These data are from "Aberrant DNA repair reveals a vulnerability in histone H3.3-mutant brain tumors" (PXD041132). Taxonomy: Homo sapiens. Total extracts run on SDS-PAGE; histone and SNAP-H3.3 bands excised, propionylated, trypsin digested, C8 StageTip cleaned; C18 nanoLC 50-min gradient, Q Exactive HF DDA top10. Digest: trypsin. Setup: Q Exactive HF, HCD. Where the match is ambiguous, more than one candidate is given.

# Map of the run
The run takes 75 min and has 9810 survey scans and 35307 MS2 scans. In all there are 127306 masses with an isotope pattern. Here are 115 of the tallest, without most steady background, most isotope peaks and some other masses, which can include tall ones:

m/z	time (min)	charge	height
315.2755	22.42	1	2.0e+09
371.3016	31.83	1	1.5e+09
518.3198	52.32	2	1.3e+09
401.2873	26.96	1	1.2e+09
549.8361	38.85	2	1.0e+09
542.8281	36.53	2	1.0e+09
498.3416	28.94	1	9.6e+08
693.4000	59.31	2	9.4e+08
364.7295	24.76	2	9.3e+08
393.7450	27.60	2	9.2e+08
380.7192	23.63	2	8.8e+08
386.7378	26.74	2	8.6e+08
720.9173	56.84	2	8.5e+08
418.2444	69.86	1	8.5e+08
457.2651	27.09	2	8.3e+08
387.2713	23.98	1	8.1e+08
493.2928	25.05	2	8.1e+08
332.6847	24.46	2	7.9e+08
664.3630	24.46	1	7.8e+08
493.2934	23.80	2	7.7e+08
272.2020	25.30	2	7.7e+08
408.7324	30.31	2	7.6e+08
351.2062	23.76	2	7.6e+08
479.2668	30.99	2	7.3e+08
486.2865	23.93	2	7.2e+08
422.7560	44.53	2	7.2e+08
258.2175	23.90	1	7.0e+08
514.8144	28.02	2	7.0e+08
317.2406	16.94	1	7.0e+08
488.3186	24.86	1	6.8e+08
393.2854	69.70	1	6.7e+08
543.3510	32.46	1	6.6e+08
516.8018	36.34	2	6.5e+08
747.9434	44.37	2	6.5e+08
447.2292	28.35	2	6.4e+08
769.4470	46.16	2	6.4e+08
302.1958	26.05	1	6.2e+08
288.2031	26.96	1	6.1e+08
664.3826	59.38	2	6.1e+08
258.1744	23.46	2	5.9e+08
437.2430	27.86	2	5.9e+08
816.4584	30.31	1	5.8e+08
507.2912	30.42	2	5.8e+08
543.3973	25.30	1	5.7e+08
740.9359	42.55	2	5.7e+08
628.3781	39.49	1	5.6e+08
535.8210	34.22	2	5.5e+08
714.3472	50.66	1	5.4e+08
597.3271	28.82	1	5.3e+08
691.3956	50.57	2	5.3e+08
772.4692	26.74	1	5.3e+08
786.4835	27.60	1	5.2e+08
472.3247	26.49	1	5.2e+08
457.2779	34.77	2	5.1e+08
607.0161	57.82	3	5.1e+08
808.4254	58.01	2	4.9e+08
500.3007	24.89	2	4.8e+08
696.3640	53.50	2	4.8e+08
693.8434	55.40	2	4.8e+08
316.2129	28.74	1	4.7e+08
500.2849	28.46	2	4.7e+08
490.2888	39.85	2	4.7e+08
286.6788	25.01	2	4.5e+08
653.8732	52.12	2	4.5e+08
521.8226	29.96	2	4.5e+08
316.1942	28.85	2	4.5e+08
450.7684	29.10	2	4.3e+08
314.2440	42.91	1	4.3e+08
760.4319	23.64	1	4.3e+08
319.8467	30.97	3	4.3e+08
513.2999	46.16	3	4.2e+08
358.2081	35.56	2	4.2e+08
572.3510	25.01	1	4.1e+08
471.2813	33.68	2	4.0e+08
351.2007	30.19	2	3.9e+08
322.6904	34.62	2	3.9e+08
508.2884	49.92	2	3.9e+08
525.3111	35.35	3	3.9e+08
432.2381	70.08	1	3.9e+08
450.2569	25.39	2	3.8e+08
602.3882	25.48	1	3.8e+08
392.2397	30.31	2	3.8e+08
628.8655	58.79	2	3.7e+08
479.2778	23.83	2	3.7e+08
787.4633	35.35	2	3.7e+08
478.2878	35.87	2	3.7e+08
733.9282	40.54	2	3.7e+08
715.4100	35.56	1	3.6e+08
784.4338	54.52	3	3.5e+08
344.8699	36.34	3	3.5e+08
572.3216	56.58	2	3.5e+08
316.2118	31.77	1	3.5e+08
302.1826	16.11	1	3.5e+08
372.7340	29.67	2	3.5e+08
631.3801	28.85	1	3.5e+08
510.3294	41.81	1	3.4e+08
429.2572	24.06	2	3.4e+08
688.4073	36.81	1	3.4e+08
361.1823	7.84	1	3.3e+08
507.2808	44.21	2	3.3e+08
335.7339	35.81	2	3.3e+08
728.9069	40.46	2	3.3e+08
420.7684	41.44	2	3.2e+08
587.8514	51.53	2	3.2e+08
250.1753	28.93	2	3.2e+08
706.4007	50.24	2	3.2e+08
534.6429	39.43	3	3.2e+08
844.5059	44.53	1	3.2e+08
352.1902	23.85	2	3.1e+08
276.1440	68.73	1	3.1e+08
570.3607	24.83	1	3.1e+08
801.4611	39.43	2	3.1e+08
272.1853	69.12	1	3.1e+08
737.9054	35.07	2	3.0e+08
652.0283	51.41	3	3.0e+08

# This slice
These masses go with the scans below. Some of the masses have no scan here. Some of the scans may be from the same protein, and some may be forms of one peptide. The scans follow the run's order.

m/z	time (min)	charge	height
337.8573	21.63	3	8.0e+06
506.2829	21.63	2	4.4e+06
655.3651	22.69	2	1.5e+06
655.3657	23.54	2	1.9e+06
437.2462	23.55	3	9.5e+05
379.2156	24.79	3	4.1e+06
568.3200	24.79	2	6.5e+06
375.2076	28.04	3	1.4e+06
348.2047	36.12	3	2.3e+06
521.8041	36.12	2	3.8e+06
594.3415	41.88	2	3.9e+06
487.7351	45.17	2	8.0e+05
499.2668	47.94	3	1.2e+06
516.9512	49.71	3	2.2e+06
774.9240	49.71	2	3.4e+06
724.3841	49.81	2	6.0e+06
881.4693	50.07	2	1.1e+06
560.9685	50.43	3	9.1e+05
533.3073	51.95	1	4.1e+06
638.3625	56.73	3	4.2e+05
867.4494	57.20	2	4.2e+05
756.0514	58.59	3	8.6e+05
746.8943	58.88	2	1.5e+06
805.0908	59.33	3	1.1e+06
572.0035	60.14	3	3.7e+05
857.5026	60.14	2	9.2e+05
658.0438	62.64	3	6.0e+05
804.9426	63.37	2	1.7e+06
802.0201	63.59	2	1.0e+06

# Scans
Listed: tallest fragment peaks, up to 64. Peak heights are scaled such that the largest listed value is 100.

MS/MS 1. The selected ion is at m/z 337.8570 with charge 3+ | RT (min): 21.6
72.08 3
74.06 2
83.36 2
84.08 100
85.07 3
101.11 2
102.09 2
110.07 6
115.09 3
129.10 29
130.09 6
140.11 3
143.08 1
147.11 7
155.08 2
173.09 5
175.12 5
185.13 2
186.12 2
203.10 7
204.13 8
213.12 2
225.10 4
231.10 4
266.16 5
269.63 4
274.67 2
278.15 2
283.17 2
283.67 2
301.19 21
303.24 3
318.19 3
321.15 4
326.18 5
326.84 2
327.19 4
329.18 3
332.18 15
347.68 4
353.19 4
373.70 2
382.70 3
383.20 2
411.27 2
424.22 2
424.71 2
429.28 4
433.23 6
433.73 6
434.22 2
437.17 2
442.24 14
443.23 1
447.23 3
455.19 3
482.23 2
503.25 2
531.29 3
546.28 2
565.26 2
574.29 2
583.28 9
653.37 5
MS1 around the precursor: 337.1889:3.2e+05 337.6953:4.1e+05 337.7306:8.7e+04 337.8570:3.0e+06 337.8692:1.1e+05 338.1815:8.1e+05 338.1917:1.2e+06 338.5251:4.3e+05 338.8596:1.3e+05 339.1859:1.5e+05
Marked peaks: {"y1 +K": 147.11, "y1^2": 74.06, "y2 +G": 204.13, "y3 +P": 301.19, "y5^2 +HK": 283.67, "y6 +S": 653.37, "y6^2": 327.19, "y8^2 +TE": 442.24, "b5": 583.28, "b8^2 +KPG": 433.23, "y1-H2O": 129.10, "y1-NH3": 130.09, "y2-H2O": 186.12, "y6-H2O^2": 318.19, "y7-H2O^2": 382.70, "y7-NH3^2": 383.20, "y8-NH3^2": 433.73, "b2-NH3": 213.12, "b6-NH3^2": 347.68, "b8-NH3^2": 424.71, "a1": 101.11, "prec-NH3^3": 332.18, "SHK internal": 353.19, "TESH internal": 455.19, "Imm-K-NH3": 84.08, "Imm-H": 110.07}
Peptide: KTESHKPGK 99%
From: Histone H2A type 2-B (H2AC21, Q8IUE6)

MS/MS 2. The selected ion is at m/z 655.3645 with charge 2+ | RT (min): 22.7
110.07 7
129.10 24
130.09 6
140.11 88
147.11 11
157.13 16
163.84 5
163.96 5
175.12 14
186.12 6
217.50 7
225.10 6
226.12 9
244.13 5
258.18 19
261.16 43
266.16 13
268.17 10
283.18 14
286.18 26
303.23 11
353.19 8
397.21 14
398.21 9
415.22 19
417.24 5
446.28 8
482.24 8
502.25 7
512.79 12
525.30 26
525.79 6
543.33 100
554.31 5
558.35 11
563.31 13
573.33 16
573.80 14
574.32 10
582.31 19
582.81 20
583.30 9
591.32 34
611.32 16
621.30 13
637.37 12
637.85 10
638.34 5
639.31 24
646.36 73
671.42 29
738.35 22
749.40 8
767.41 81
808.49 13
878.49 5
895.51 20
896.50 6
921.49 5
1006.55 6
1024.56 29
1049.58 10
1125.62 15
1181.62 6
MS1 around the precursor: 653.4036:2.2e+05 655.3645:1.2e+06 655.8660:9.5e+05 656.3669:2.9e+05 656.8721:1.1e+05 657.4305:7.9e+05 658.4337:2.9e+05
Marked peaks: {"y1 +K": 147.11, "y2 +N": 261.16, "y4 +GK": 446.28, "y5 +P": 543.33, "y6 +K": 671.42, "y7 +H": 808.49, "y8 +S": 895.51, "y9 +E": 1024.56, "y9^2": 512.79, "y10 +T": 1125.62, "y10^2": 563.31, "b2 +K(+56.03)T": 286.18, "b3 +E": 415.22, "b4 +S": 502.25, "b5 +H": 639.31, "b6 +K": 767.41, "b8 +PG": 921.49, "b9 +K": 1049.58, "b9^2": 525.30, "b10^2 +N": 582.31, "y1-H2O": 129.10, "y1-NH3": 130.09, "y2-NH3": 244.13, "y8-NH3": 878.49, "y9-H2O": 1006.55, "y10-H2O^2": 554.31, "b2-H2O": 268.17, "b3-H2O": 397.21, "b5-H2O": 621.30, "b6-H2O": 749.40, "b10-NH3^2": 573.80, "a1": 157.13, "a2": 258.18, "a5": 611.32, "prec-H2O^2": 646.36, "GK internal": 186.12, "SH internal": 225.10, "HK internal": 266.16, "KPG internal": 283.18, "SHK internal": 353.19, "Imm-H": 110.07, "b10^2 M+1": 582.81}
Peptide: K(+56.03)TESHKPGKNK 65%; or (+56.03)-KTESHKPGKNK 25%
From: Histone H2A type 2-B (H2AC21, Q8IUE6)

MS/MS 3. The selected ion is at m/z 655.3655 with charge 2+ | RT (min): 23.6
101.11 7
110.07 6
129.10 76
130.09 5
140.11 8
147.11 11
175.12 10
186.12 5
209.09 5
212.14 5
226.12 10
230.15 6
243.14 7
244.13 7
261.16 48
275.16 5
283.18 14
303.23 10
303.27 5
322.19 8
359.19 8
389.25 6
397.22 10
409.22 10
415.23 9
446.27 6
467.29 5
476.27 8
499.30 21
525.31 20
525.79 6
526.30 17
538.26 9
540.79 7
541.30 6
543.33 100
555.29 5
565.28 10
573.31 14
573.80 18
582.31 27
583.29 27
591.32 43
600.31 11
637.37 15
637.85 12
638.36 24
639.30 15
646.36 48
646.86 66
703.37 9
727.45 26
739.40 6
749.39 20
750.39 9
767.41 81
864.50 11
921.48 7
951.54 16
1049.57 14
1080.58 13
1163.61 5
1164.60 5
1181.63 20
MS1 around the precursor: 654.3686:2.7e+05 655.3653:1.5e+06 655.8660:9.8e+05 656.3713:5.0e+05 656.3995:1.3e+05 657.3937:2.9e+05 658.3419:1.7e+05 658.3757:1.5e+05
Compared with scan 1, the neutral mass is about 298.17 Da heavier. The peaks in common include scan 1's b5 and y1. Moved by the same mass, divided by the ion's charge: scan 1's b8^2 to 582.31 (b10^2 here), y6 to 951.54 (y8 here), y6^2 to 476.27 (y8^2 here), y8^2 to 591.32 (y10^2 here).
Marked peaks: {"y1 +K": 147.11, "y2 +N": 261.16, "y3 +K": 389.25, "y4 +G": 446.27, "y5 +P": 543.33, "y6 +K(+56.03)": 727.45, "y7 +H": 864.50, "y8 +S": 951.54, "y8^2": 476.27, "y9 +E": 1080.58, "y9^2": 540.79, "y10 +T": 1181.63, "y10^2": 591.32, "b2 +KT": 230.15, "b3 +E": 359.19, "b5 +SH": 583.29, "b6 +K(+56.03)": 767.41, "b8 +PG": 921.48, "b9 +K": 1049.57, "b10 +N": 1163.61, "b10^2": 582.31, "y1-H2O": 129.10, "y1-NH3": 130.09, "y2-H2O": 243.14, "y2-NH3": 244.13, "y5-NH3": 526.30, "y10-NH3": 1164.60, "b2-H2O": 212.14, "b5-H2O": 565.28, "b6-H2O": 749.39, "b6-NH3": 750.39, "b10-H2O^2": 573.31, "b10-NH3^2": 573.80, "a1": 101.11, "a5": 555.29, "a6": 739.40, "prec-H2O^2": 646.36, "prec-NH3^2": 646.86, "GK internal": 186.12, "PGK internal": 283.18, "HK(+56.03) internal": 322.19, "PGKN internal": 397.22, "SHK(+56.03) internal": 409.22, "K(+56.03)PGK internal": 467.29, "ESHK(+56.03) internal": 538.26, "Imm-H": 110.07}
Peptide: KTESHK(+56.03)PGKNK 90%
From: Histone H2A type 2-B (H2AC21, Q8IUE6)

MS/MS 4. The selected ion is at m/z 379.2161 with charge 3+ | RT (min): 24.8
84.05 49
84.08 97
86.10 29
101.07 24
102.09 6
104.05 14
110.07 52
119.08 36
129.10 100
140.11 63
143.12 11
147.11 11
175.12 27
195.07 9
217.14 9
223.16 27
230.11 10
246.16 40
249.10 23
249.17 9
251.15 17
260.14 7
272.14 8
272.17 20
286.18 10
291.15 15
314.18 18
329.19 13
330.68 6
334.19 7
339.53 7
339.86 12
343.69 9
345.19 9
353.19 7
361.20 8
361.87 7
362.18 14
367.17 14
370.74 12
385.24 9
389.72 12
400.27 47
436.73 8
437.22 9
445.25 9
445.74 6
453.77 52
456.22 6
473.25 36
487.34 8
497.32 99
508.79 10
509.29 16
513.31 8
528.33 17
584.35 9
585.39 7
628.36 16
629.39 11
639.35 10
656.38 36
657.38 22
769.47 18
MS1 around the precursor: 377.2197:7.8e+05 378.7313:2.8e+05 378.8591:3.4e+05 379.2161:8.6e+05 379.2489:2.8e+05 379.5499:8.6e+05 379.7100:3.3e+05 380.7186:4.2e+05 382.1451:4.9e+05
Marked peaks: {"y1 +K": 147.11, "y3 +PR": 400.27, "y4 +Q": 528.33, "y5 +Q": 656.38, "y6 +I": 769.47, "y6^2": 385.24, "y7^2 +H": 453.77, "b2 +TQ": 230.11, "b3 +H": 367.17, "y1-H2O": 129.10, "y5-NH3": 639.35, "y8-NH3^2": 509.29, "Imm-Q-NH3": 84.05, "Imm-K-NH3": 84.08, "Imm-L/I": 86.10, "Imm-Q": 101.07, "Imm-H": 110.07}
Peptide: TQHIQQPRK 99%
From: Death-associated protein 1 (DAP, P51397)

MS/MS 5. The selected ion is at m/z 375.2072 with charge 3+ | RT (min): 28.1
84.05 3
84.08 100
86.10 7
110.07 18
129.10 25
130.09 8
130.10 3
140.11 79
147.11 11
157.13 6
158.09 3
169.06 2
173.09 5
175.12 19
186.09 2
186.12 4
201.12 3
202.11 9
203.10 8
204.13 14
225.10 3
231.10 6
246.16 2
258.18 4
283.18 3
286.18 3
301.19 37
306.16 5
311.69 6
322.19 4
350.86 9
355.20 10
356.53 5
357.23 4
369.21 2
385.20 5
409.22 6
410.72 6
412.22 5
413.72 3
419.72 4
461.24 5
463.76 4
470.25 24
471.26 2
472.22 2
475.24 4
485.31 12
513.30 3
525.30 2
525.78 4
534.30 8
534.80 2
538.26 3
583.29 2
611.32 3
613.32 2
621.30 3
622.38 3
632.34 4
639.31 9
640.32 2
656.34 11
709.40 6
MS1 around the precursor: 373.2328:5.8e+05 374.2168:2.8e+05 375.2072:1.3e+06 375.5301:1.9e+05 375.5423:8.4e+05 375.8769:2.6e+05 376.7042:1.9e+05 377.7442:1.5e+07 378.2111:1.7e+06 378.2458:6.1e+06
Against scan 1, the neutral mass is about 112.05 Da heavier. Shared peaks include that scan's y1, y2 and y3.
Marked peaks: {"y1 +K": 147.11, "y2 +G": 204.13, "y3 +P": 301.19, "y4 +K(+56.03)": 485.31, "y5^2 +H": 311.69, "y6 +S": 709.40, "y6^2": 355.20, "y7^2 +E": 419.72, "y8^2 +T": 470.25, "b2 +K(+56.03)T": 286.18, "b5 +ESH": 639.31, "b6^2 +K(+56.03)": 412.22, "y1-H2O": 129.10, "y1-NH3": 130.09, "y2-H2O": 186.12, "y3-H2O": 283.18, "y7-H2O^2": 410.72, "y8-H2O^2": 461.24, "b5-H2O": 621.30, "a1": 157.13, "a2": 258.18, "a5": 611.32, "SHK(+56.03) internal": 409.22, "Imm-E-H2O": 84.05, "Imm-K-NH3": 84.08, "Imm-H": 110.07}
Peptide: K(+56.03)TESHK(+56.03)PGK 75%; or (+56.03)-KTESHK(+56.03)PGK 15%
From: Histone H2A type 2-B (H2AC21, Q8IUE6)

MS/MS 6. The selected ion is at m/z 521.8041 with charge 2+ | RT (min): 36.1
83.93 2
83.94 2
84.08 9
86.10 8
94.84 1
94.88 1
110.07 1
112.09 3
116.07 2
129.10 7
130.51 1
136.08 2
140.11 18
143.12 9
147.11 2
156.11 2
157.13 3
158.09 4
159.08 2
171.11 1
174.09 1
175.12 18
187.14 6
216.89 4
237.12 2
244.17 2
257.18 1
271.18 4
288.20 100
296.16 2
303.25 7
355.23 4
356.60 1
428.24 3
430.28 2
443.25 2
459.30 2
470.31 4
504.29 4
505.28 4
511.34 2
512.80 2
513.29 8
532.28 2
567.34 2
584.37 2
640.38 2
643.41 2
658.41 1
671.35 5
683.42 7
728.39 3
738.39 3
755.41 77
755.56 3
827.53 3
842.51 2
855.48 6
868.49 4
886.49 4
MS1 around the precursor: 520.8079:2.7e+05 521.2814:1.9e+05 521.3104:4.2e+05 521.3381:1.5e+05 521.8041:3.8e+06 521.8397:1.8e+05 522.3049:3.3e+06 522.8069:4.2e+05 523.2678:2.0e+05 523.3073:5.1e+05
Marked peaks: {"y1 +R": 175.12, "y2 +L": 288.20, "b2 +GL": 171.11, "b3 +K(+56.03)": 355.23, "b4 +R": 511.34, "b5 +E": 640.38, "b6 +D": 755.41, "b7 +L": 868.49, "y1-NH3": 158.09, "y2-NH3": 271.18, "y5-NH3": 671.35, "y6-NH3": 855.48, "y6-NH3^2": 428.24, "b6-NH3": 738.39, "a2": 143.12, "prec-H2O^2": 512.80, "prec-NH3^2": 513.29, "Imm-L/I": 86.10, "Imm-R-NH3": 112.09}
Peptide: GLK(+56.03)REDLR 90%
From: Elongation factor Tu, mitochondrial (TUFM, P49411)

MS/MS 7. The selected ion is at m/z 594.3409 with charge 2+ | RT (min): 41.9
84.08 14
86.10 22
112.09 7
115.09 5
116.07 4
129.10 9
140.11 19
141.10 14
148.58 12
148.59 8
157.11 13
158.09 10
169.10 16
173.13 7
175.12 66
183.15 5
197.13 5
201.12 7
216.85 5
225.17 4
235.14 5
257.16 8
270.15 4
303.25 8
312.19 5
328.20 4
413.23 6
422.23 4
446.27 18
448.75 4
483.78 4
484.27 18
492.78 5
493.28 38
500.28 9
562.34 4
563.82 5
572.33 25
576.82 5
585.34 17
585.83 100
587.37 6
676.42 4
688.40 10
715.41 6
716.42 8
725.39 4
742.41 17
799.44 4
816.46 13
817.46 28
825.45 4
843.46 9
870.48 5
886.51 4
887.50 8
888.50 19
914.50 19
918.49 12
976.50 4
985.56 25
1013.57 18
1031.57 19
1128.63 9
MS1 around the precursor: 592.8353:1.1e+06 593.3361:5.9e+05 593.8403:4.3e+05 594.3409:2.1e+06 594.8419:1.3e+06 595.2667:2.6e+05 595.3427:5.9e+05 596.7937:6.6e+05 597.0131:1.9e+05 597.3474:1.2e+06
Marked peaks: {"y1 +R": 175.12, "y4 +TAV": 446.27, "y6 +LE": 688.40, "y8 +TE": 918.49, "y9 +L": 1031.57, "b4": 500.28, "b6 +LE": 742.41, "b7 +T": 843.46, "b7^2": 422.23, "b8 +A": 914.50, "b9 +V": 1013.57, "y1-H2O": 157.11, "y1-NH3": 158.09, "y2-NH3": 257.16, "y3-NH3": 328.20, "y7-H2O": 799.44, "b6-NH3": 725.39, "b7-H2O": 825.45, "b7-H2O^2": 413.23, "b8-H2O^2": 448.75, "a8": 886.51, "prec-H2O^2": 585.34, "prec-NH3^2": 585.83, "Imm-L/I": 86.10, "Imm-R-NH3": 112.09}
Peptide: RLTELETAVR 99%
From: Dynactin subunit 2 (DCTN2, Q13561)

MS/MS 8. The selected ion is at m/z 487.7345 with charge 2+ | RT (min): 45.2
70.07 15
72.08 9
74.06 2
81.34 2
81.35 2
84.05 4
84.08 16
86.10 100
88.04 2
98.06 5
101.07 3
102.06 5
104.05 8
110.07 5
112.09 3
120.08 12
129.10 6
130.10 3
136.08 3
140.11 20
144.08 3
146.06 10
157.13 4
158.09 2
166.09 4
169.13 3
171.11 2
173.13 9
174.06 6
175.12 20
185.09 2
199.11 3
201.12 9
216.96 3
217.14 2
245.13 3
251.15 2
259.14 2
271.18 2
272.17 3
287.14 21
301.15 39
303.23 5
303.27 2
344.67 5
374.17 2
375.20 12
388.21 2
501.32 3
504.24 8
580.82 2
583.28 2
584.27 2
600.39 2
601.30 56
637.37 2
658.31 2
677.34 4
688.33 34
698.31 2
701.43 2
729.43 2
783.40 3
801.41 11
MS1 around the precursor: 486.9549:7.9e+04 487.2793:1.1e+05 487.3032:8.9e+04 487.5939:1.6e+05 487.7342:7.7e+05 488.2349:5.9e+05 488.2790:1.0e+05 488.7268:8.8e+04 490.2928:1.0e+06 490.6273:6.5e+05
Marked peaks: {"y1 +R": 175.12, "y3 +AE": 375.20, "y4 +E": 504.24, "y5 +P": 601.30, "y5^2": 301.15, "y6 +S": 688.33, "y6^2": 344.67, "y7 +L": 801.41, "b1 +(+42.01)-M": 174.06, "b2 +L": 287.14, "b3 +S": 374.17, "y1-NH3": 158.09, "y5-H2O": 583.28, "y5-NH3": 584.27, "y7-H2O": 783.40, "a1": 146.06, "LS-CO internal": 173.13, "SP internal": 185.09, "LS internal": 201.12, "Imm-P": 70.07, "Imm-E-H2O": 84.05, "Imm-L/I": 86.10, "Imm-E": 102.06, "Imm-M": 104.05, "Imm-R-NH3": 112.09}
Peptide: (+42.01)-MLSPEAER 99%
From: p53 and DNA damage-regulated protein 1 (PDRG1, Q9NUG6)

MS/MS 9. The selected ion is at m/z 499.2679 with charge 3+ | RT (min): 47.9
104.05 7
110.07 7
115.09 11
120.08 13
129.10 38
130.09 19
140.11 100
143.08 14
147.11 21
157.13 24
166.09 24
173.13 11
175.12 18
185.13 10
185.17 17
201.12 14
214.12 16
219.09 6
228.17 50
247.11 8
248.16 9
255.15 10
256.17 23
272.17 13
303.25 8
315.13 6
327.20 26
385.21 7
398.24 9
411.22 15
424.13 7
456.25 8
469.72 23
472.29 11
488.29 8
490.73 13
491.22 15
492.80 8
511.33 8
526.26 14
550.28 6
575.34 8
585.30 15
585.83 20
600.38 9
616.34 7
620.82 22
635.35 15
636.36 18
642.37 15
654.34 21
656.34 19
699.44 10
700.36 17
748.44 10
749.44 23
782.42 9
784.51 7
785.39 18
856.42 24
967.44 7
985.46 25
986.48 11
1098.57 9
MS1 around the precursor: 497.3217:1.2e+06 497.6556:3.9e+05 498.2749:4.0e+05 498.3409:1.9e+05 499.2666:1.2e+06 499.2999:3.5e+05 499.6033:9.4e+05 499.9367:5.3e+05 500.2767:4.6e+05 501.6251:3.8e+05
Marked peaks: {"y1 +K": 147.11, "y2 +T": 248.16, "y3 +Y": 411.22, "y4 +D": 526.26, "y5 +K": 654.34, "y6 +M": 785.39, "y7 +A": 856.42, "y8 +E": 985.46, "y9 +L": 1098.57, "y10^2 +A": 585.30, "y11^2 +A": 620.82, "y12^2 +A": 656.34, "b2 +K(+56.03)A": 256.17, "b3 +A": 327.20, "b4 +A": 398.24, "b5 +L": 511.33, "y1-H2O": 129.10, "y1-NH3": 130.09, "a1": 157.13, "a2": 228.17, "AAA internal": 214.12, "AALE internal": 385.21, "Imm-M": 104.05}
Peptide: K(+56.03)AAALEAMKDYTK 65%; or (+56.03)-KAAALEAMKDYTK 25%
From: Stress-induced-phosphoprotein 1 (STIP1, P31948)

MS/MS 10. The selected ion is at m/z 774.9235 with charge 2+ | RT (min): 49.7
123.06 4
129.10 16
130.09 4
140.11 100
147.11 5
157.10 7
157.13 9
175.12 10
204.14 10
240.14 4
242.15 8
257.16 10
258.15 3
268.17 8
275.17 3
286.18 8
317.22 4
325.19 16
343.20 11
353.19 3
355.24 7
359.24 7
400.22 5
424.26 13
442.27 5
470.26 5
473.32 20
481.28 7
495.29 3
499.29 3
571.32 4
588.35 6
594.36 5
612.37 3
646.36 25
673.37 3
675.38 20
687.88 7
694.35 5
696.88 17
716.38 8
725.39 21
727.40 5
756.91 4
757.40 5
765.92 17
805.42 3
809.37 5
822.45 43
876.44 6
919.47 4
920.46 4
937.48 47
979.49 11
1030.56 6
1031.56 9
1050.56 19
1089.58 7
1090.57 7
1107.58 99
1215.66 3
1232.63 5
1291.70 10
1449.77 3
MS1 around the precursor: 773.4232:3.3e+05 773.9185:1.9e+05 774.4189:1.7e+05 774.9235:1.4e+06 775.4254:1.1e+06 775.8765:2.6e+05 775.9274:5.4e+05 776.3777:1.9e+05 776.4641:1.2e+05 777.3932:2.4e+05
Marked peaks: {"y1 +K": 147.11, "y2 +G": 204.14, "y3 +I": 317.22, "y4 +R": 473.32, "y5 +D": 588.35, "y6 +S": 675.38, "y7 +F": 822.45, "y8 +D": 937.48, "y9 +L": 1050.56, "y10 +G": 1107.58, "y11 +K(+56.03)": 1291.70, "y11^2": 646.36, "y12^2 +T": 696.88, "y13 +G": 1449.77, "y13^2": 725.39, "b2 +VG": 157.10, "b3 +T": 258.15, "b4 +K(+56.03)": 442.27, "b5 +G": 499.29, "b6 +L": 612.37, "b7 +D": 727.40, "b11": 1232.63, "y1-NH3": 130.09, "y5-NH3": 571.32, "y7-NH3": 805.42, "y8-H2O": 919.47, "y8-NH3": 920.46, "y10-H2O": 1089.58, "y10-NH3": 1090.57, "y12-H2O^2": 687.88, "y13-H2O^2": 716.38, "b3-H2O": 240.14, "b4-H2O": 424.26, "b5-H2O": 481.28, "b6-H2O": 594.36, "a2": 129.10, "prec-H2O^2": 765.92, "K(+56.03)G internal": 242.15, "TK(+56.03)-H2O internal": 268.17, "TK(+56.03) internal": 286.18, "GTK(+56.03)-H2O internal": 325.19, "GTK(+56.03) internal": 343.20, "K(+56.03)GL internal": 355.24, "GTK(+56.03)G internal": 400.22, "K(+56.03)GLD internal": 470.26}
Peptide: VGTK(+56.03)GLDFSDRIGK 90%
From: Dynactin subunit 2 (DCTN2, Q13561)

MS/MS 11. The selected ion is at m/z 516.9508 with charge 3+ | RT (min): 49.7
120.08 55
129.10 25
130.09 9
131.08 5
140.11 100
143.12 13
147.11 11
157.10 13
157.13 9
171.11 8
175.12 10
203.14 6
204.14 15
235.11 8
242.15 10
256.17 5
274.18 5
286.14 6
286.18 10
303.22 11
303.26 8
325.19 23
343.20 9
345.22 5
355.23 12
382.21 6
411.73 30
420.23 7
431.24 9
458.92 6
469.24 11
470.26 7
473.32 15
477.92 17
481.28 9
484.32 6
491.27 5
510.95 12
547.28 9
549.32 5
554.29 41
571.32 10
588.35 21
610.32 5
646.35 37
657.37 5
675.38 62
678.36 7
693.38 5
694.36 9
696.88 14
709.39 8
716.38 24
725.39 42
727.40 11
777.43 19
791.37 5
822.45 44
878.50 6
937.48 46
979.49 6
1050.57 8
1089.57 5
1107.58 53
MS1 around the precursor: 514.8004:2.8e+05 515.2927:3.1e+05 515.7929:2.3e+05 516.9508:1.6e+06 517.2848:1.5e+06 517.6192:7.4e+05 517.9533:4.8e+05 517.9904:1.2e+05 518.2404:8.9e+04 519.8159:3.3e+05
The same neutral mass as scan 10, in a different charge state and at about the same time. The peaks in common include scan 10's y6, y7, y8, y9, y10, y11^2, y12^2 and y13^2.
Marked peaks: {"y1 +K": 147.11, "y2 +G": 204.14, "y4 +RI": 473.32, "y5 +D": 588.35, "y6 +S": 675.38, "y7 +F": 822.45, "y7^2": 411.73, "y8 +D": 937.48, "y8^2": 469.24, "y9 +L": 1050.57, "y10 +G": 1107.58, "y10^2": 554.29, "y11^2 +K(+56.03)": 646.35, "y11^3": 431.24, "y12^2 +T": 696.88, "y13^2 +G": 725.39, "b2 +VG": 157.10, "b7": 727.40, "y1-NH3": 130.09, "y5-NH3": 571.32, "y6-H2O": 657.37, "y10-H2O": 1089.57, "y13-H2O^2": 716.38, "b5-H2O": 481.28, "b7-H2O": 709.39, "a2": 129.10, "prec-H2O^3": 510.95, "GL-CO internal": 143.12, "GL internal": 171.11, "FS internal": 235.11, "K(+56.03)G internal": 242.15, "GLD internal": 286.14, "TK(+56.03) internal": 286.18, "GTK(+56.03)-H2O internal": 325.19, "GTK(+56.03) internal": 343.20, "K(+56.03)GL internal": 355.23, "K(+56.03)GLD internal": 470.26, "Imm-F": 120.08}
Peptide: VGTK(+56.03)GLDFSDRIGK 90%
From: Dynactin subunit 2 (DCTN2, Q13561)

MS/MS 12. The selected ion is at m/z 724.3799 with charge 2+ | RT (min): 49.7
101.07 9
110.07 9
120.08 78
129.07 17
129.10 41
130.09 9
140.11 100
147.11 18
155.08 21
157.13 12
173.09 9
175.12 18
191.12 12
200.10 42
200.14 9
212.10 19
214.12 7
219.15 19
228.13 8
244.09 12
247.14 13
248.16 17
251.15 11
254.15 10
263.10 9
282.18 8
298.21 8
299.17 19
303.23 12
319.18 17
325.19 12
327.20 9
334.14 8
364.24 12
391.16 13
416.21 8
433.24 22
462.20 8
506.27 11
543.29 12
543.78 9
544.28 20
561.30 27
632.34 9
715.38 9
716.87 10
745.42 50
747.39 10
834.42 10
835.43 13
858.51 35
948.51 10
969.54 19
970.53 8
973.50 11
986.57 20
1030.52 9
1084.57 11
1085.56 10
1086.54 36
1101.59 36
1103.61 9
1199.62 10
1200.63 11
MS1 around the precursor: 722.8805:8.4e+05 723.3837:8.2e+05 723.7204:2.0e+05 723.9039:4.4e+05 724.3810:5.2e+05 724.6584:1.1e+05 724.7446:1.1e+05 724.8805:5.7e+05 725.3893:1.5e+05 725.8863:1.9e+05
Marked peaks: {"y1 +K": 147.11, "y2 +T": 248.16, "y4 +NA": 433.24, "y5 +Q": 561.30, "y6 +K(+56.03)": 745.42, "y7 +L": 858.51, "y8 +Q": 986.57, "y9 +D": 1101.59, "b2 +AG": 129.07, "b3 +A": 200.10, "b5 +FD": 462.20, "y1-H2O": 129.10, "y1-NH3": 130.09, "y5-H2O": 543.29, "y5-NH3": 544.28, "y8-NH3": 969.54, "y9-NH3": 1084.57, "a2": 101.07, "prec-H2O^2": 715.38, "AT-H2O internal": 155.08, "AT internal": 173.09, "DQ internal": 244.09, "FD internal": 263.10, "LK(+56.03) internal": 298.21, "AFD internal": 334.14, "FDQ internal": 391.16, "Imm-F": 120.08}
Peptide: AGAFDQLK(+56.03)QNATK 90%
From: Signal recognition particle subunit SRP54 (SRP54, P61011)

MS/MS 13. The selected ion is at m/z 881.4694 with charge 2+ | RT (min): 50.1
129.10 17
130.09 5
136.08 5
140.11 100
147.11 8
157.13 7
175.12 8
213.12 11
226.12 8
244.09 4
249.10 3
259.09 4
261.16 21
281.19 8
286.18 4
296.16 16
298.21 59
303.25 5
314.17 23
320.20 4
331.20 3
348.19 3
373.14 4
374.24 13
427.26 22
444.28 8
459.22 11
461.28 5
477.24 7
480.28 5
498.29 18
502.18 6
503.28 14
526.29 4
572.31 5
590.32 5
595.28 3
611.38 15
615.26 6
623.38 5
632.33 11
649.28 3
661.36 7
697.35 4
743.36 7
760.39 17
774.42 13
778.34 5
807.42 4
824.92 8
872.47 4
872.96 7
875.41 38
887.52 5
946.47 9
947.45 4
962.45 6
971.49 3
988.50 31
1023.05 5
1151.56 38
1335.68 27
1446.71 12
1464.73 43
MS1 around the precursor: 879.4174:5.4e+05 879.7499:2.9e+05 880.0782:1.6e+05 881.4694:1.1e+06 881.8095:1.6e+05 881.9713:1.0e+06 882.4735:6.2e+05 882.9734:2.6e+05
Marked peaks: {"y1 +K": 147.11, "y2 +N": 261.16, "y3 +L": 374.24, "y4 +E": 503.28, "y5 +E": 632.33, "y6 +Q": 760.39, "y7 +D": 875.41, "y8 +I": 988.50, "y9 +Y": 1151.56, "y10 +K(+56.03)": 1335.68, "y11 +E": 1464.73, "y12^2 +K(+56.03)": 824.92, "b2 +IK(+56.03)": 298.21, "b3 +E": 427.26, "b4 +K(+56.03)": 611.38, "b6 +YI": 887.52, "y1-H2O": 129.10, "y1-NH3": 130.09, "y6-NH3": 743.36, "y8-NH3": 971.49, "y11-H2O": 1446.71, "b2-NH3": 281.19, "prec-H2O^2": 872.47, "prec-NH3^2": 872.96, "DQ internal": 244.09, "EE internal": 259.09, "K(+56.03)E-CO internal": 286.18, "K(+56.03)E-H2O internal": 296.16, "K(+56.03)E internal": 314.17, "K(+56.03)Y-CO internal": 320.20, "K(+56.03)Y internal": 348.19, "DQE internal": 373.14, "EK(+56.03)Y-H2O internal": 459.22, "K(+56.03)YI internal": 461.28, "EK(+56.03)Y internal": 477.24, "K(+56.03)EK(+56.03)-H2O internal": 480.28, "K(+56.03)EK(+56.03) internal": 498.29, "DQEE internal": 502.18, "EK(+56.03)YI internal": 590.32, "K(+56.03)EK(+56.03)Y internal": 661.36, "Imm-Y": 136.08}
Peptide: IK(+56.03)EK(+56.03)YIDQEELNK 90%
From: Heat shock protein HSP 90-beta (HSP90AB1, P08238) (or a close relative)

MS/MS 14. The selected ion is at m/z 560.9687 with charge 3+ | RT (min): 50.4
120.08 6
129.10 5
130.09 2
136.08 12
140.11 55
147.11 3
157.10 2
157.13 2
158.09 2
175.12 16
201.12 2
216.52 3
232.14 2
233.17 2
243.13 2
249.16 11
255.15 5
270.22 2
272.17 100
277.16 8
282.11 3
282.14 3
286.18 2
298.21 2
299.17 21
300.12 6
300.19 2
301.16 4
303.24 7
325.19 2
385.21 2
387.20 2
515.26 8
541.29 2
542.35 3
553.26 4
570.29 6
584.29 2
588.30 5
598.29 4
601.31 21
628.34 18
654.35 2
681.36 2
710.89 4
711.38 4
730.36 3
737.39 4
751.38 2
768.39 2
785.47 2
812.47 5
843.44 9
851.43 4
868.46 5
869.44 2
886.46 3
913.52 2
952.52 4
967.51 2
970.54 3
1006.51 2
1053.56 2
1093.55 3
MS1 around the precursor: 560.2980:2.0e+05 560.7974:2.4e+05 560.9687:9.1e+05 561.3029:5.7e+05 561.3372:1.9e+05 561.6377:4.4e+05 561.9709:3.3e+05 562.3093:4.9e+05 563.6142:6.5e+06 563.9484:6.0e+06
Marked peaks: {"y1 +R": 175.12, "y2 +P": 272.17, "y3 +D": 387.20, "y4 +Q": 515.26, "y5 +L": 628.34, "y6 +K(+56.03)": 812.47, "y7 +T": 913.52, "y8 +G": 970.54, "b2 +NK(+56.03)": 299.17, "b5 +PSD": 598.29, "b6 +L": 711.38, "b7 +G": 768.39, "b8 +T": 869.44, "b9 +K(+56.03)": 1053.56, "y1-NH3": 158.09, "y2-NH3": 255.15, "y8-H2O": 952.52, "b2-NH3": 282.14, "b8-H2O": 851.43, "a5": 570.29, "K(+56.03)L-CO internal": 270.22, "PSD-H2O internal": 282.11, "TK(+56.03) internal": 286.18, "K(+56.03)L internal": 298.21, "PSD internal": 300.12}
Peptide: NK(+56.03)PSDLGTK(+56.03)LQDPR 80%
From: Stress-induced-phosphoprotein 1 (STIP1, P31948), if the peptide is right

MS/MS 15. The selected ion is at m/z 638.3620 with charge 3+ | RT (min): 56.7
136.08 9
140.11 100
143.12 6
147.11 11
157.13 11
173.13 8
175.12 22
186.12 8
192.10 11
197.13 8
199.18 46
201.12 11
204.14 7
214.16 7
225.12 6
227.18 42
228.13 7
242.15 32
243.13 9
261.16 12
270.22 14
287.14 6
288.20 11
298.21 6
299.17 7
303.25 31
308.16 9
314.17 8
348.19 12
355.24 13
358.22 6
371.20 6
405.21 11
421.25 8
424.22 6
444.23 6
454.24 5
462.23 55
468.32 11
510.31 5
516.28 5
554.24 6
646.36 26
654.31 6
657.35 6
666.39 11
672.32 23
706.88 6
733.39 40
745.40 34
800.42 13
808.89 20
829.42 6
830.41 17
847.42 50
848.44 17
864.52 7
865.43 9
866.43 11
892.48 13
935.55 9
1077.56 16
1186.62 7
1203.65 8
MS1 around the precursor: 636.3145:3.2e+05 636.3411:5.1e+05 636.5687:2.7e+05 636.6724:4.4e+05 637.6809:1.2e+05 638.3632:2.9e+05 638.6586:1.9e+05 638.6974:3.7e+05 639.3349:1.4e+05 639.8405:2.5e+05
Marked peaks: {"y1 +K": 147.11, "y2 +G": 204.14, "y3 +G": 261.16, "y4 +S": 348.19, "y5 +G": 405.21, "y6 +G": 462.23, "y7 +K(+56.03)": 646.36, "y8 +S": 733.39, "y9 +N": 847.42, "y9^2": 424.22, "y10^2 +K(+56.03)": 516.28, "y12 +AT": 1203.65, "b2 +LL": 227.18, "b4 +LQ": 468.32, "y2-H2O": 186.12, "y6-H2O": 444.23, "y9-H2O": 829.42, "y9-NH3": 830.41, "y12-NH3": 1186.62, "b8-H2O": 864.52, "a2": 199.18, "K(+56.03)GG internal": 299.17, "LEA internal": 314.17, "LLQ internal": 355.24, "QLE internal": 371.20}
Peptide: LLLQLEATK(+56.03)NSK(+56.03)GGSGGK 90%
From: Dynactin subunit 2 (DCTN2, Q13561)

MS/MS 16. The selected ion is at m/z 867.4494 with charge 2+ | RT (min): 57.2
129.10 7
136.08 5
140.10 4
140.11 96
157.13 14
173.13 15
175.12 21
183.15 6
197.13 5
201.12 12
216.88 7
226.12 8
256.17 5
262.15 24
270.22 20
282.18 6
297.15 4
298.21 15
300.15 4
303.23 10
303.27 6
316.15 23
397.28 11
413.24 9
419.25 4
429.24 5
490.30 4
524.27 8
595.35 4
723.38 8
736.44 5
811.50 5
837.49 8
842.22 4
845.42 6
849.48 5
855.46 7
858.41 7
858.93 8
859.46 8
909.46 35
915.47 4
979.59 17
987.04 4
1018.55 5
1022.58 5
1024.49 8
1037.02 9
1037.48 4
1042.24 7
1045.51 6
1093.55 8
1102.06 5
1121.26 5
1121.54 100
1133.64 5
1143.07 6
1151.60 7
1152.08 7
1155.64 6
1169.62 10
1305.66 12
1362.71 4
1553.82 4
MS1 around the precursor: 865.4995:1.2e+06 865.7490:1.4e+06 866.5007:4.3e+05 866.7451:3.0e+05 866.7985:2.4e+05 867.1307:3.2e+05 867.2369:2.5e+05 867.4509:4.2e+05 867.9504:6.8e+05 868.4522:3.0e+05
Marked peaks: {"y1 +R": 175.12, "y2 +S": 262.15, "y6": 723.38, "y7 +W": 909.46, "y8 +D": 1024.49, "y9 +P": 1121.54, "y10 +K(+56.03)": 1305.66, "b2 +TV": 201.12, "b3 +D": 316.15, "b4 +L": 429.24, "b5-H2O": 595.35, "a2": 173.13, "prec-NH3^2": 858.93, "DLK(+56.03) internal": 413.24, "Imm-Y": 136.08}
Peptide: TVDLK(+56.03)PDWGK(+56.03)GYSR 90%
From: Stress-induced-phosphoprotein 1 (STIP1, P31948)

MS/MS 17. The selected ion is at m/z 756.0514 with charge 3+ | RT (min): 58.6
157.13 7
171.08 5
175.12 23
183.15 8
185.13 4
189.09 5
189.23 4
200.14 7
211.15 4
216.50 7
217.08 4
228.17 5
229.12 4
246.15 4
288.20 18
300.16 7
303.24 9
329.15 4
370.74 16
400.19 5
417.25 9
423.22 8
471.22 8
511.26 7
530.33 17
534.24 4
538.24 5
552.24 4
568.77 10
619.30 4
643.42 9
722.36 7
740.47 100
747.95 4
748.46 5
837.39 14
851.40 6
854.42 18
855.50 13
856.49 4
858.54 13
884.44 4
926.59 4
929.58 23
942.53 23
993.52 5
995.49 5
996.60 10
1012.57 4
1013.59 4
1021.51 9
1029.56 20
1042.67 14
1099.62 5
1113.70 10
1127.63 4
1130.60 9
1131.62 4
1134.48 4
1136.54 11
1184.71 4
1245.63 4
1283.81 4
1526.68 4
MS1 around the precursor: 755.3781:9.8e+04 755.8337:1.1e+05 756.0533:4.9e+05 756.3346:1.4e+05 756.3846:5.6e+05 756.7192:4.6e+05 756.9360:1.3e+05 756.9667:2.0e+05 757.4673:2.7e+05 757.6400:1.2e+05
Marked peaks: {"y1 +R": 175.12, "y2 +L": 288.20, "y3 +E": 417.25, "y4 +L": 530.33, "y5 +L": 643.42, "y6 +P": 740.47, "y6^2": 370.74, "y7 +D": 855.50, "y8 +S": 942.53, "y9 +S": 1029.56, "y10 +T": 1130.60, "y11 +D": 1245.63, "b3 +VWH": 423.22, "b4 +D": 538.24, "b5 +K(+56.03)": 722.36, "b6 +D": 837.39, "b7 +K(+56.03)": 1021.51, "b7^2": 511.26, "b8 +D": 1136.54, "b8^2": 568.77, "b9^2 +T": 619.30, "b12 +SSD": 1526.68, "a7": 993.52, "TS-H2O internal": 171.08, "PL-CO internal": 183.15, "TS internal": 189.09, "PL internal": 211.15, "DT internal": 217.08, "DK(+56.03) internal": 300.16, "HDK(+56.03)D internal": 552.24}
Peptide: VWHDK(+56.03)DK(+56.03)DTSSDPLLELR 90%
From: WD repeat-containing protein 74 (WDR74, Q6RFH5)

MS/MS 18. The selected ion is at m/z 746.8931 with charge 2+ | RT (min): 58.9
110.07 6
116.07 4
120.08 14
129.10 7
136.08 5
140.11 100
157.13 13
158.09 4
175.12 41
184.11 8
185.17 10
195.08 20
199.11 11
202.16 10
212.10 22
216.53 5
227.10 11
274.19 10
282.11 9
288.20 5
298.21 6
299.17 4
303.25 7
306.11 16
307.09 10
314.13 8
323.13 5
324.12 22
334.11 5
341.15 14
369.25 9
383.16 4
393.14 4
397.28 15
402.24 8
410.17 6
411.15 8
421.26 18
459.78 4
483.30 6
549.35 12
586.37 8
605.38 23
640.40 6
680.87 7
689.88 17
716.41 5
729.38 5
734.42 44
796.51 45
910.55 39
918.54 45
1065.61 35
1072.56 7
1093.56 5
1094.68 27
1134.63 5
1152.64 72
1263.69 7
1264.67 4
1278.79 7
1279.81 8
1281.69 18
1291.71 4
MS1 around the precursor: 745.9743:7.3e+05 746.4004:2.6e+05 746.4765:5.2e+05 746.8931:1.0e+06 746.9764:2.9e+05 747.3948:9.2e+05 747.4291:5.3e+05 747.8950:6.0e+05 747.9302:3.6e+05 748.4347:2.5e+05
Marked peaks: {"y1 +R": 175.12, "y2 +V": 274.19, "y3 +F": 421.26, "y4 +K(+56.03)": 605.38, "y5 +E": 734.42, "y6 +K(+56.03)": 918.54, "y6^2": 459.78, "y7 +F": 1065.61, "y8 +S": 1152.64, "y9 +E": 1281.69, "y10^2 +P": 689.88, "b2 +NP": 212.10, "b3 +E": 341.15, "y1-NH3": 158.09, "y5-H2O": 716.41, "y8-H2O": 1134.63, "y9-H2O": 1263.69, "y9-NH3": 1264.67, "y10-H2O^2": 680.87, "b2-NH3": 195.08, "b3-H2O": 323.13, "b3-NH3": 324.12, "b4-H2O": 410.17, "b4-NH3": 411.15, "a2": 184.11, "PE-CO internal": 199.11, "PE internal": 227.10, "PES internal": 314.13, "Imm-F": 120.08}
Peptide: NPESFK(+56.03)EK(+56.03)FVR 90%
From: HIG1 domain family member 2A, mitochondrial (HIGD2A, Q9BW72)

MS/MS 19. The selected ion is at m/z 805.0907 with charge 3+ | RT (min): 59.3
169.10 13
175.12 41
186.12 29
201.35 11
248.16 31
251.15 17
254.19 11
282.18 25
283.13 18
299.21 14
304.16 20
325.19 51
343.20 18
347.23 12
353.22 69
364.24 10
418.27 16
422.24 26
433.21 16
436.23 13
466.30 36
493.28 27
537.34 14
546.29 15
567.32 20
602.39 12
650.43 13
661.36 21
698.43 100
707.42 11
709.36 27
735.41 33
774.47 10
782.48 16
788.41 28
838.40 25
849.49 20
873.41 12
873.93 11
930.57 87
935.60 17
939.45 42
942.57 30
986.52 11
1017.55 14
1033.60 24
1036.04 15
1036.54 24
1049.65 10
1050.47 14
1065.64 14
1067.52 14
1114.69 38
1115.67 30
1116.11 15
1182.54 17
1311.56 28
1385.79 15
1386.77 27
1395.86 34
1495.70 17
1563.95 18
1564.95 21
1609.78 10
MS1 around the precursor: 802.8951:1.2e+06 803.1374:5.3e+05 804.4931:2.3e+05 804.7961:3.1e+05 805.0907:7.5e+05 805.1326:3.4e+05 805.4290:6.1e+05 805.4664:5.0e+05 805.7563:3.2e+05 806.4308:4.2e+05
Marked peaks: {"y1 +R": 175.12, "y2 +E": 304.16, "y3 +E": 433.21, "y4 +L": 546.29, "y5 +Y": 709.36, "y6 +E": 838.40, "y7 +T": 939.45, "y9 +DQ": 1182.54, "y10 +E": 1311.56, "y11 +K(+56.03)": 1495.70, "y13^2 +HL": 873.41, "y15^2 +IL": 986.52, "y16^2 +V": 1036.04, "b3 +GTK(+56.03)": 343.20, "y8-NH3": 1050.47, "b3-H2O": 325.19, "b5-H2O": 537.34, "b6-H2O": 650.43, "ILH internal": 364.24, "y16^2 M+1": 1036.54}
Peptide: GTK(+56.03)VILHLK(+56.03)EDQTEYLEER 90%
From: Heat shock protein HSP 90-beta (HSP90AB1, P08238) (or a close relative)

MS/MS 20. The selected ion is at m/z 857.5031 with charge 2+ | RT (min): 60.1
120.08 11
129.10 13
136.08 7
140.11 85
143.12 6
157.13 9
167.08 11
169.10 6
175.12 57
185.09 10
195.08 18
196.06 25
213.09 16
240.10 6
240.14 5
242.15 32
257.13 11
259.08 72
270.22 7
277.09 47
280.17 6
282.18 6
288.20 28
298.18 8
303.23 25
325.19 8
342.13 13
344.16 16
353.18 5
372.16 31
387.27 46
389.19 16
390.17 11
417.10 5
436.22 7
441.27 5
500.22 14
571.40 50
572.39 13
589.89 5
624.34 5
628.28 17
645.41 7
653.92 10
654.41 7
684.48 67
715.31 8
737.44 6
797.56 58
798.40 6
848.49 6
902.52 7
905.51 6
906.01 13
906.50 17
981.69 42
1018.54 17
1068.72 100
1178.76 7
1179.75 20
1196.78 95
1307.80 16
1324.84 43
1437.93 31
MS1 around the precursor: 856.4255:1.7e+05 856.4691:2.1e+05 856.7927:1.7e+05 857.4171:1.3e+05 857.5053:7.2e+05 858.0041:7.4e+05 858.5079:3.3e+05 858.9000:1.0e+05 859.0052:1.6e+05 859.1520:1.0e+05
Marked peaks: {"y1 +R": 175.12, "y2 +I": 288.20, "y3 +V": 387.27, "y4 +K(+56.03)": 571.40, "y5 +L": 684.48, "y6 +I": 797.56, "y7 +K(+56.03)": 981.69, "y8 +S": 1068.72, "y9 +Q": 1196.78, "y10 +Q": 1324.84, "y11 +L": 1437.93, "b2 +EM(+15.99)": 277.09, "b3 +L": 390.17, "y9-H2O": 1178.76, "y9-NH3": 1179.75, "y9-H2O^2": 589.89, "y10-NH3": 1307.80, "y10-H2O^2": 653.92, "y10-NH3^2": 654.41, "b2-CH4SO": 213.09, "b2-H2O": 259.08, "b3-H2O": 372.16, "b4-H2O": 500.22, "b5-H2O": 628.28, "b6-H2O": 715.31, "LQ internal": 242.15, "QQ internal": 257.13, "M(+15.99)LQ internal": 389.19}
Peptide: EM(+15.99)LQQSK(+56.03)ILK(+56.03)VIR 90%
From: Heat shock protein HSP 90-beta (HSP90AB1, P08238) (or a close relative)

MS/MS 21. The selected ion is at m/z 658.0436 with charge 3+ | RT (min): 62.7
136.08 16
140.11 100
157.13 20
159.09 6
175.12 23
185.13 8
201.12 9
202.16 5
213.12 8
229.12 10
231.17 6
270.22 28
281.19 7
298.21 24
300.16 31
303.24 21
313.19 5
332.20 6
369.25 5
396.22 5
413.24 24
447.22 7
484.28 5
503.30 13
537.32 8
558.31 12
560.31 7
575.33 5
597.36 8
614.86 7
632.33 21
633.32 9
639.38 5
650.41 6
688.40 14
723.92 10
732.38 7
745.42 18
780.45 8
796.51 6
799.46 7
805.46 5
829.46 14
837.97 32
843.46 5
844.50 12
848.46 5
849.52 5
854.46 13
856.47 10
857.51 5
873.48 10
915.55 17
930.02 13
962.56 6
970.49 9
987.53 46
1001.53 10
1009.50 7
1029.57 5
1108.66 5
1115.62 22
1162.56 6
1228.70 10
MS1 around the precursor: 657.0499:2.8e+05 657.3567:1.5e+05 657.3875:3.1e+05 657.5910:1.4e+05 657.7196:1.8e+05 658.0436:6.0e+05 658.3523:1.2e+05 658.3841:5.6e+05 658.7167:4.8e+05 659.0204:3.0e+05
Marked peaks: {"y1 +R": 175.12, "y4 +SLQ": 503.30, "y5 +E": 632.33, "y6 +L": 745.42, "y7 +Q": 873.48, "y8 +N": 987.53, "y9 +K": 1115.62, "y9^2": 558.31, "y10 +L": 1228.70, "y10^2": 614.86, "y12^2 +AF": 723.92, "y13^2 +L": 780.45, "y14^2 +D": 837.97, "y15^2 +K(+56.03)": 930.02, "b2 +LK(+56.03)": 298.21, "b3 +D": 413.24, "b5 +LA": 597.36, "b7 +FL": 857.51, "y8-NH3": 970.49, "y14-NH3^2": 829.46, "b2-NH3": 281.19, "b3-NH3": 396.22, "a2": 270.22, "LA-CO internal": 157.13, "LA internal": 185.13, "SL internal": 201.12, "DL internal": 229.12, "K(+56.03)D internal": 300.16, "LAF internal": 332.20, "DLAF internal": 447.22, "K(+56.03)DLA internal": 484.28}
Peptide: LK(+56.03)DLAFLKNQLESLQR 90%
From: SLC35A4 upstream open reading frame protein (SLC35A4, L0R6Q1)

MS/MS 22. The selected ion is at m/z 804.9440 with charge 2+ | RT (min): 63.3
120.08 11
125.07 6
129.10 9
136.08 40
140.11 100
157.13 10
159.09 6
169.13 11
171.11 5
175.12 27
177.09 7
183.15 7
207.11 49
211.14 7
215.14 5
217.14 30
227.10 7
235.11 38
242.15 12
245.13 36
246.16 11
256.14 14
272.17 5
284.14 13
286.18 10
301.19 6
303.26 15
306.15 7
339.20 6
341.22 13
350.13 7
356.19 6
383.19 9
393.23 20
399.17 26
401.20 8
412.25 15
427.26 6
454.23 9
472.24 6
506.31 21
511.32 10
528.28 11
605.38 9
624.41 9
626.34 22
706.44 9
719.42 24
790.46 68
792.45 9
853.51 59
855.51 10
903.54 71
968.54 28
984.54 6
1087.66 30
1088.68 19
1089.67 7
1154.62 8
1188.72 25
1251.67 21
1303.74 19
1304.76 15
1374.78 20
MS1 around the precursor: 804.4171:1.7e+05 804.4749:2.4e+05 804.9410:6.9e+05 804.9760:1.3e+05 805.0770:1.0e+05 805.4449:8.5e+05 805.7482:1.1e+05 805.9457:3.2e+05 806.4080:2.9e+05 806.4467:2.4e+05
Marked peaks: {"y1 +R": 175.12, "y2 +A": 246.16, "y3 +F": 393.23, "y4 +L": 506.31, "y5 +V": 605.38, "y6 +N": 719.42, "y7 +A": 790.46, "y8 +L": 903.54, "y9 +K(+56.03)": 1087.66, "y10 +T": 1188.72, "y11 +D": 1303.74, "y12 +A": 1374.78, "b2 +AY": 235.11, "b3 +A": 306.15, "a2": 207.11, "TK(+56.03) internal": 286.18, "YAD internal": 350.13, "DTK(+56.03)-H2O internal": 383.19, "DTK(+56.03) internal": 401.20, "Imm-F": 120.08, "Imm-Y": 136.08}
Peptide: AYADTK(+56.03)LANVLFAR 90%
From: Dehydrogenase/reductase SDR family member 13 (DHRS13, Q6UX07)

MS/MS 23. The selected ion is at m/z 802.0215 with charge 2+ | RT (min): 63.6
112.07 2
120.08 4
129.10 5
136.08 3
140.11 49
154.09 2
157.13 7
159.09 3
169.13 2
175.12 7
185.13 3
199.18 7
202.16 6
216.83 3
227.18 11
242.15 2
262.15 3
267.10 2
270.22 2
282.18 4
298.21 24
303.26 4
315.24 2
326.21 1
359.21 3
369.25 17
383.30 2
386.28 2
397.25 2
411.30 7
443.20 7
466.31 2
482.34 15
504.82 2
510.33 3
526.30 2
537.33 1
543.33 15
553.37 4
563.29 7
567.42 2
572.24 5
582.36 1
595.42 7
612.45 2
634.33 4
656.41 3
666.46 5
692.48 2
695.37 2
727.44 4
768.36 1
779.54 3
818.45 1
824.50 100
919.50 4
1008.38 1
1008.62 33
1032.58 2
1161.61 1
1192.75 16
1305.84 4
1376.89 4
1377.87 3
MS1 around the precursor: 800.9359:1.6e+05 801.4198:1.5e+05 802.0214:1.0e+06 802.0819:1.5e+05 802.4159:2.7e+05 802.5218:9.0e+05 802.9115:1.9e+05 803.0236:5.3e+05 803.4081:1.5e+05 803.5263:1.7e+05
Marked peaks: {"y1 +R": 175.12, "y2 +S": 262.15, "y5 +PAL": 543.33, "y6 +L": 656.41, "y7 +A": 727.44, "y8 +P": 824.50, "y9 +K(+56.03)": 1008.62, "y9^2": 504.82, "y10 +K(+56.03)": 1192.75, "y11 +L": 1305.84, "b2 +LL": 227.18, "b3 +A": 298.21, "b4 +L": 411.30, "b5 +K(+56.03)": 595.42, "b6 +K(+56.03)": 779.54, "y5-NH3": 526.30, "a2": 199.18, "a3": 270.22, "a4": 383.30, "LA-CO internal": 157.13, "LA internal": 185.13, "K(+56.03)P internal": 282.18, "K(+56.03)K(+56.03) internal": 369.25, "K(+56.03)K(+56.03)P internal": 466.31, "LK(+56.03)K(+56.03) internal": 482.34}
Peptide: LLALK(+56.03)K(+56.03)PALPALSR 90%
From: Mitochondrial fission regulator 1-like (MTFR1L, Q9H019)

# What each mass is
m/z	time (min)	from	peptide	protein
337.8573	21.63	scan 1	KTESHKPGK	H2AC21
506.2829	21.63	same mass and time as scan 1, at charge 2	KTESHKPGK	H2AC21
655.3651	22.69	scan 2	K(+56.03)TESHKPGKNK (site uncertain)	H2AC21
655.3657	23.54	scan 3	KTESHK(+56.03)PGKNK	H2AC21
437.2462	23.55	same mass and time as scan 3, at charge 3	KTESHK(+56.03)PGKNK	H2AC21
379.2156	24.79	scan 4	TQHIQQPRK	DAP
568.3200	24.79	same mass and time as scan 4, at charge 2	TQHIQQPRK	DAP
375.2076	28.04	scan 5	K(+56.03)TESHK(+56.03)PGK (site uncertain)	H2AC21
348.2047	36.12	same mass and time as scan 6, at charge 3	GLK(+56.03)REDLR	TUFM
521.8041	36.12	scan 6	GLK(+56.03)REDLR	TUFM
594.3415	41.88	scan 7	RLTELETAVR	DCTN2
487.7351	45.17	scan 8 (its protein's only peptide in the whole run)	(+42.01)-MLSPEAER	PDRG1 (rests on one peptide)
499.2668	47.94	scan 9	K(+56.03)AAALEAMKDYTK (site uncertain)	STIP1
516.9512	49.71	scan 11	VGTK(+56.03)GLDFSDRIGK	DCTN2
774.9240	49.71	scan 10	VGTK(+56.03)GLDFSDRIGK	DCTN2
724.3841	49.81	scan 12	AGAFDQLK(+56.03)QNATK	SRP54
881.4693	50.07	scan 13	IK(+56.03)EK(+56.03)YIDQEELNK	HSP90AB1 (or a close relative)
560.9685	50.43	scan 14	NK(+56.03)PSDLGTK(+56.03)LQDPR (uncertain)	STIP1, if the peptide is right
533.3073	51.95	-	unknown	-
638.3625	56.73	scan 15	LLLQLEATK(+56.03)NSK(+56.03)GGSGGK	DCTN2
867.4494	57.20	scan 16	TVDLK(+56.03)PDWGK(+56.03)GYSR	STIP1
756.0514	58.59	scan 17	VWHDK(+56.03)DK(+56.03)DTSSDPLLELR	WDR74
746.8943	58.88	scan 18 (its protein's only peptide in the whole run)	NPESFK(+56.03)EK(+56.03)FVR	HIGD2A (rests on one peptide)
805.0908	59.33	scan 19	GTK(+56.03)VILHLK(+56.03)EDQTEYLEER	HSP90AB1 (or a close relative)
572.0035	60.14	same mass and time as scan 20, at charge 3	EM(+15.99)LQQSK(+56.03)ILK(+56.03)VIR	HSP90AB1 (or a close relative)
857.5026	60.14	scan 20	EM(+15.99)LQQSK(+56.03)ILK(+56.03)VIR	HSP90AB1 (or a close relative)
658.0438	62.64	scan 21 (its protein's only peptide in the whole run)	LK(+56.03)DLAFLKNQLESLQR	SLC35A4 (rests on one peptide)
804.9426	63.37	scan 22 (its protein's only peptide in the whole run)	AYADTK(+56.03)LANVLFAR	DHRS13 (rests on one peptide)
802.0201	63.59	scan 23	LLALK(+56.03)K(+56.03)PALPALSR	MTFR1L

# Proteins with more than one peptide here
- Scans 1, 2, 3 and 5: 2 peptides of Histone H2A type 2-B (H2AC21, Q8IUE6). These scans cover residues 120-130 of its 130 residues.
- Scans 7, 10, 11 and 15: 3 peptides of Dynactin subunit 2 (DCTN2, Q13561). These scans cover residues 62-75, 177-194 and 230-239 of its 401 residues.
- Scans 9 and 16: 2 peptides of Stress-induced-phosphoprotein 1 (STIP1, P31948). These scans cover residues 64-77 and 434-446 of its 543 residues. Scan 14 may belong here too.
- Scans 13, 19 and 20: 3 peptides of Heat shock protein HSP 90-beta (HSP90AB1, P08238). These scans cover residues 178-196, 272-284 and 393-405 of its 724 residues. Each could also come from a close relative.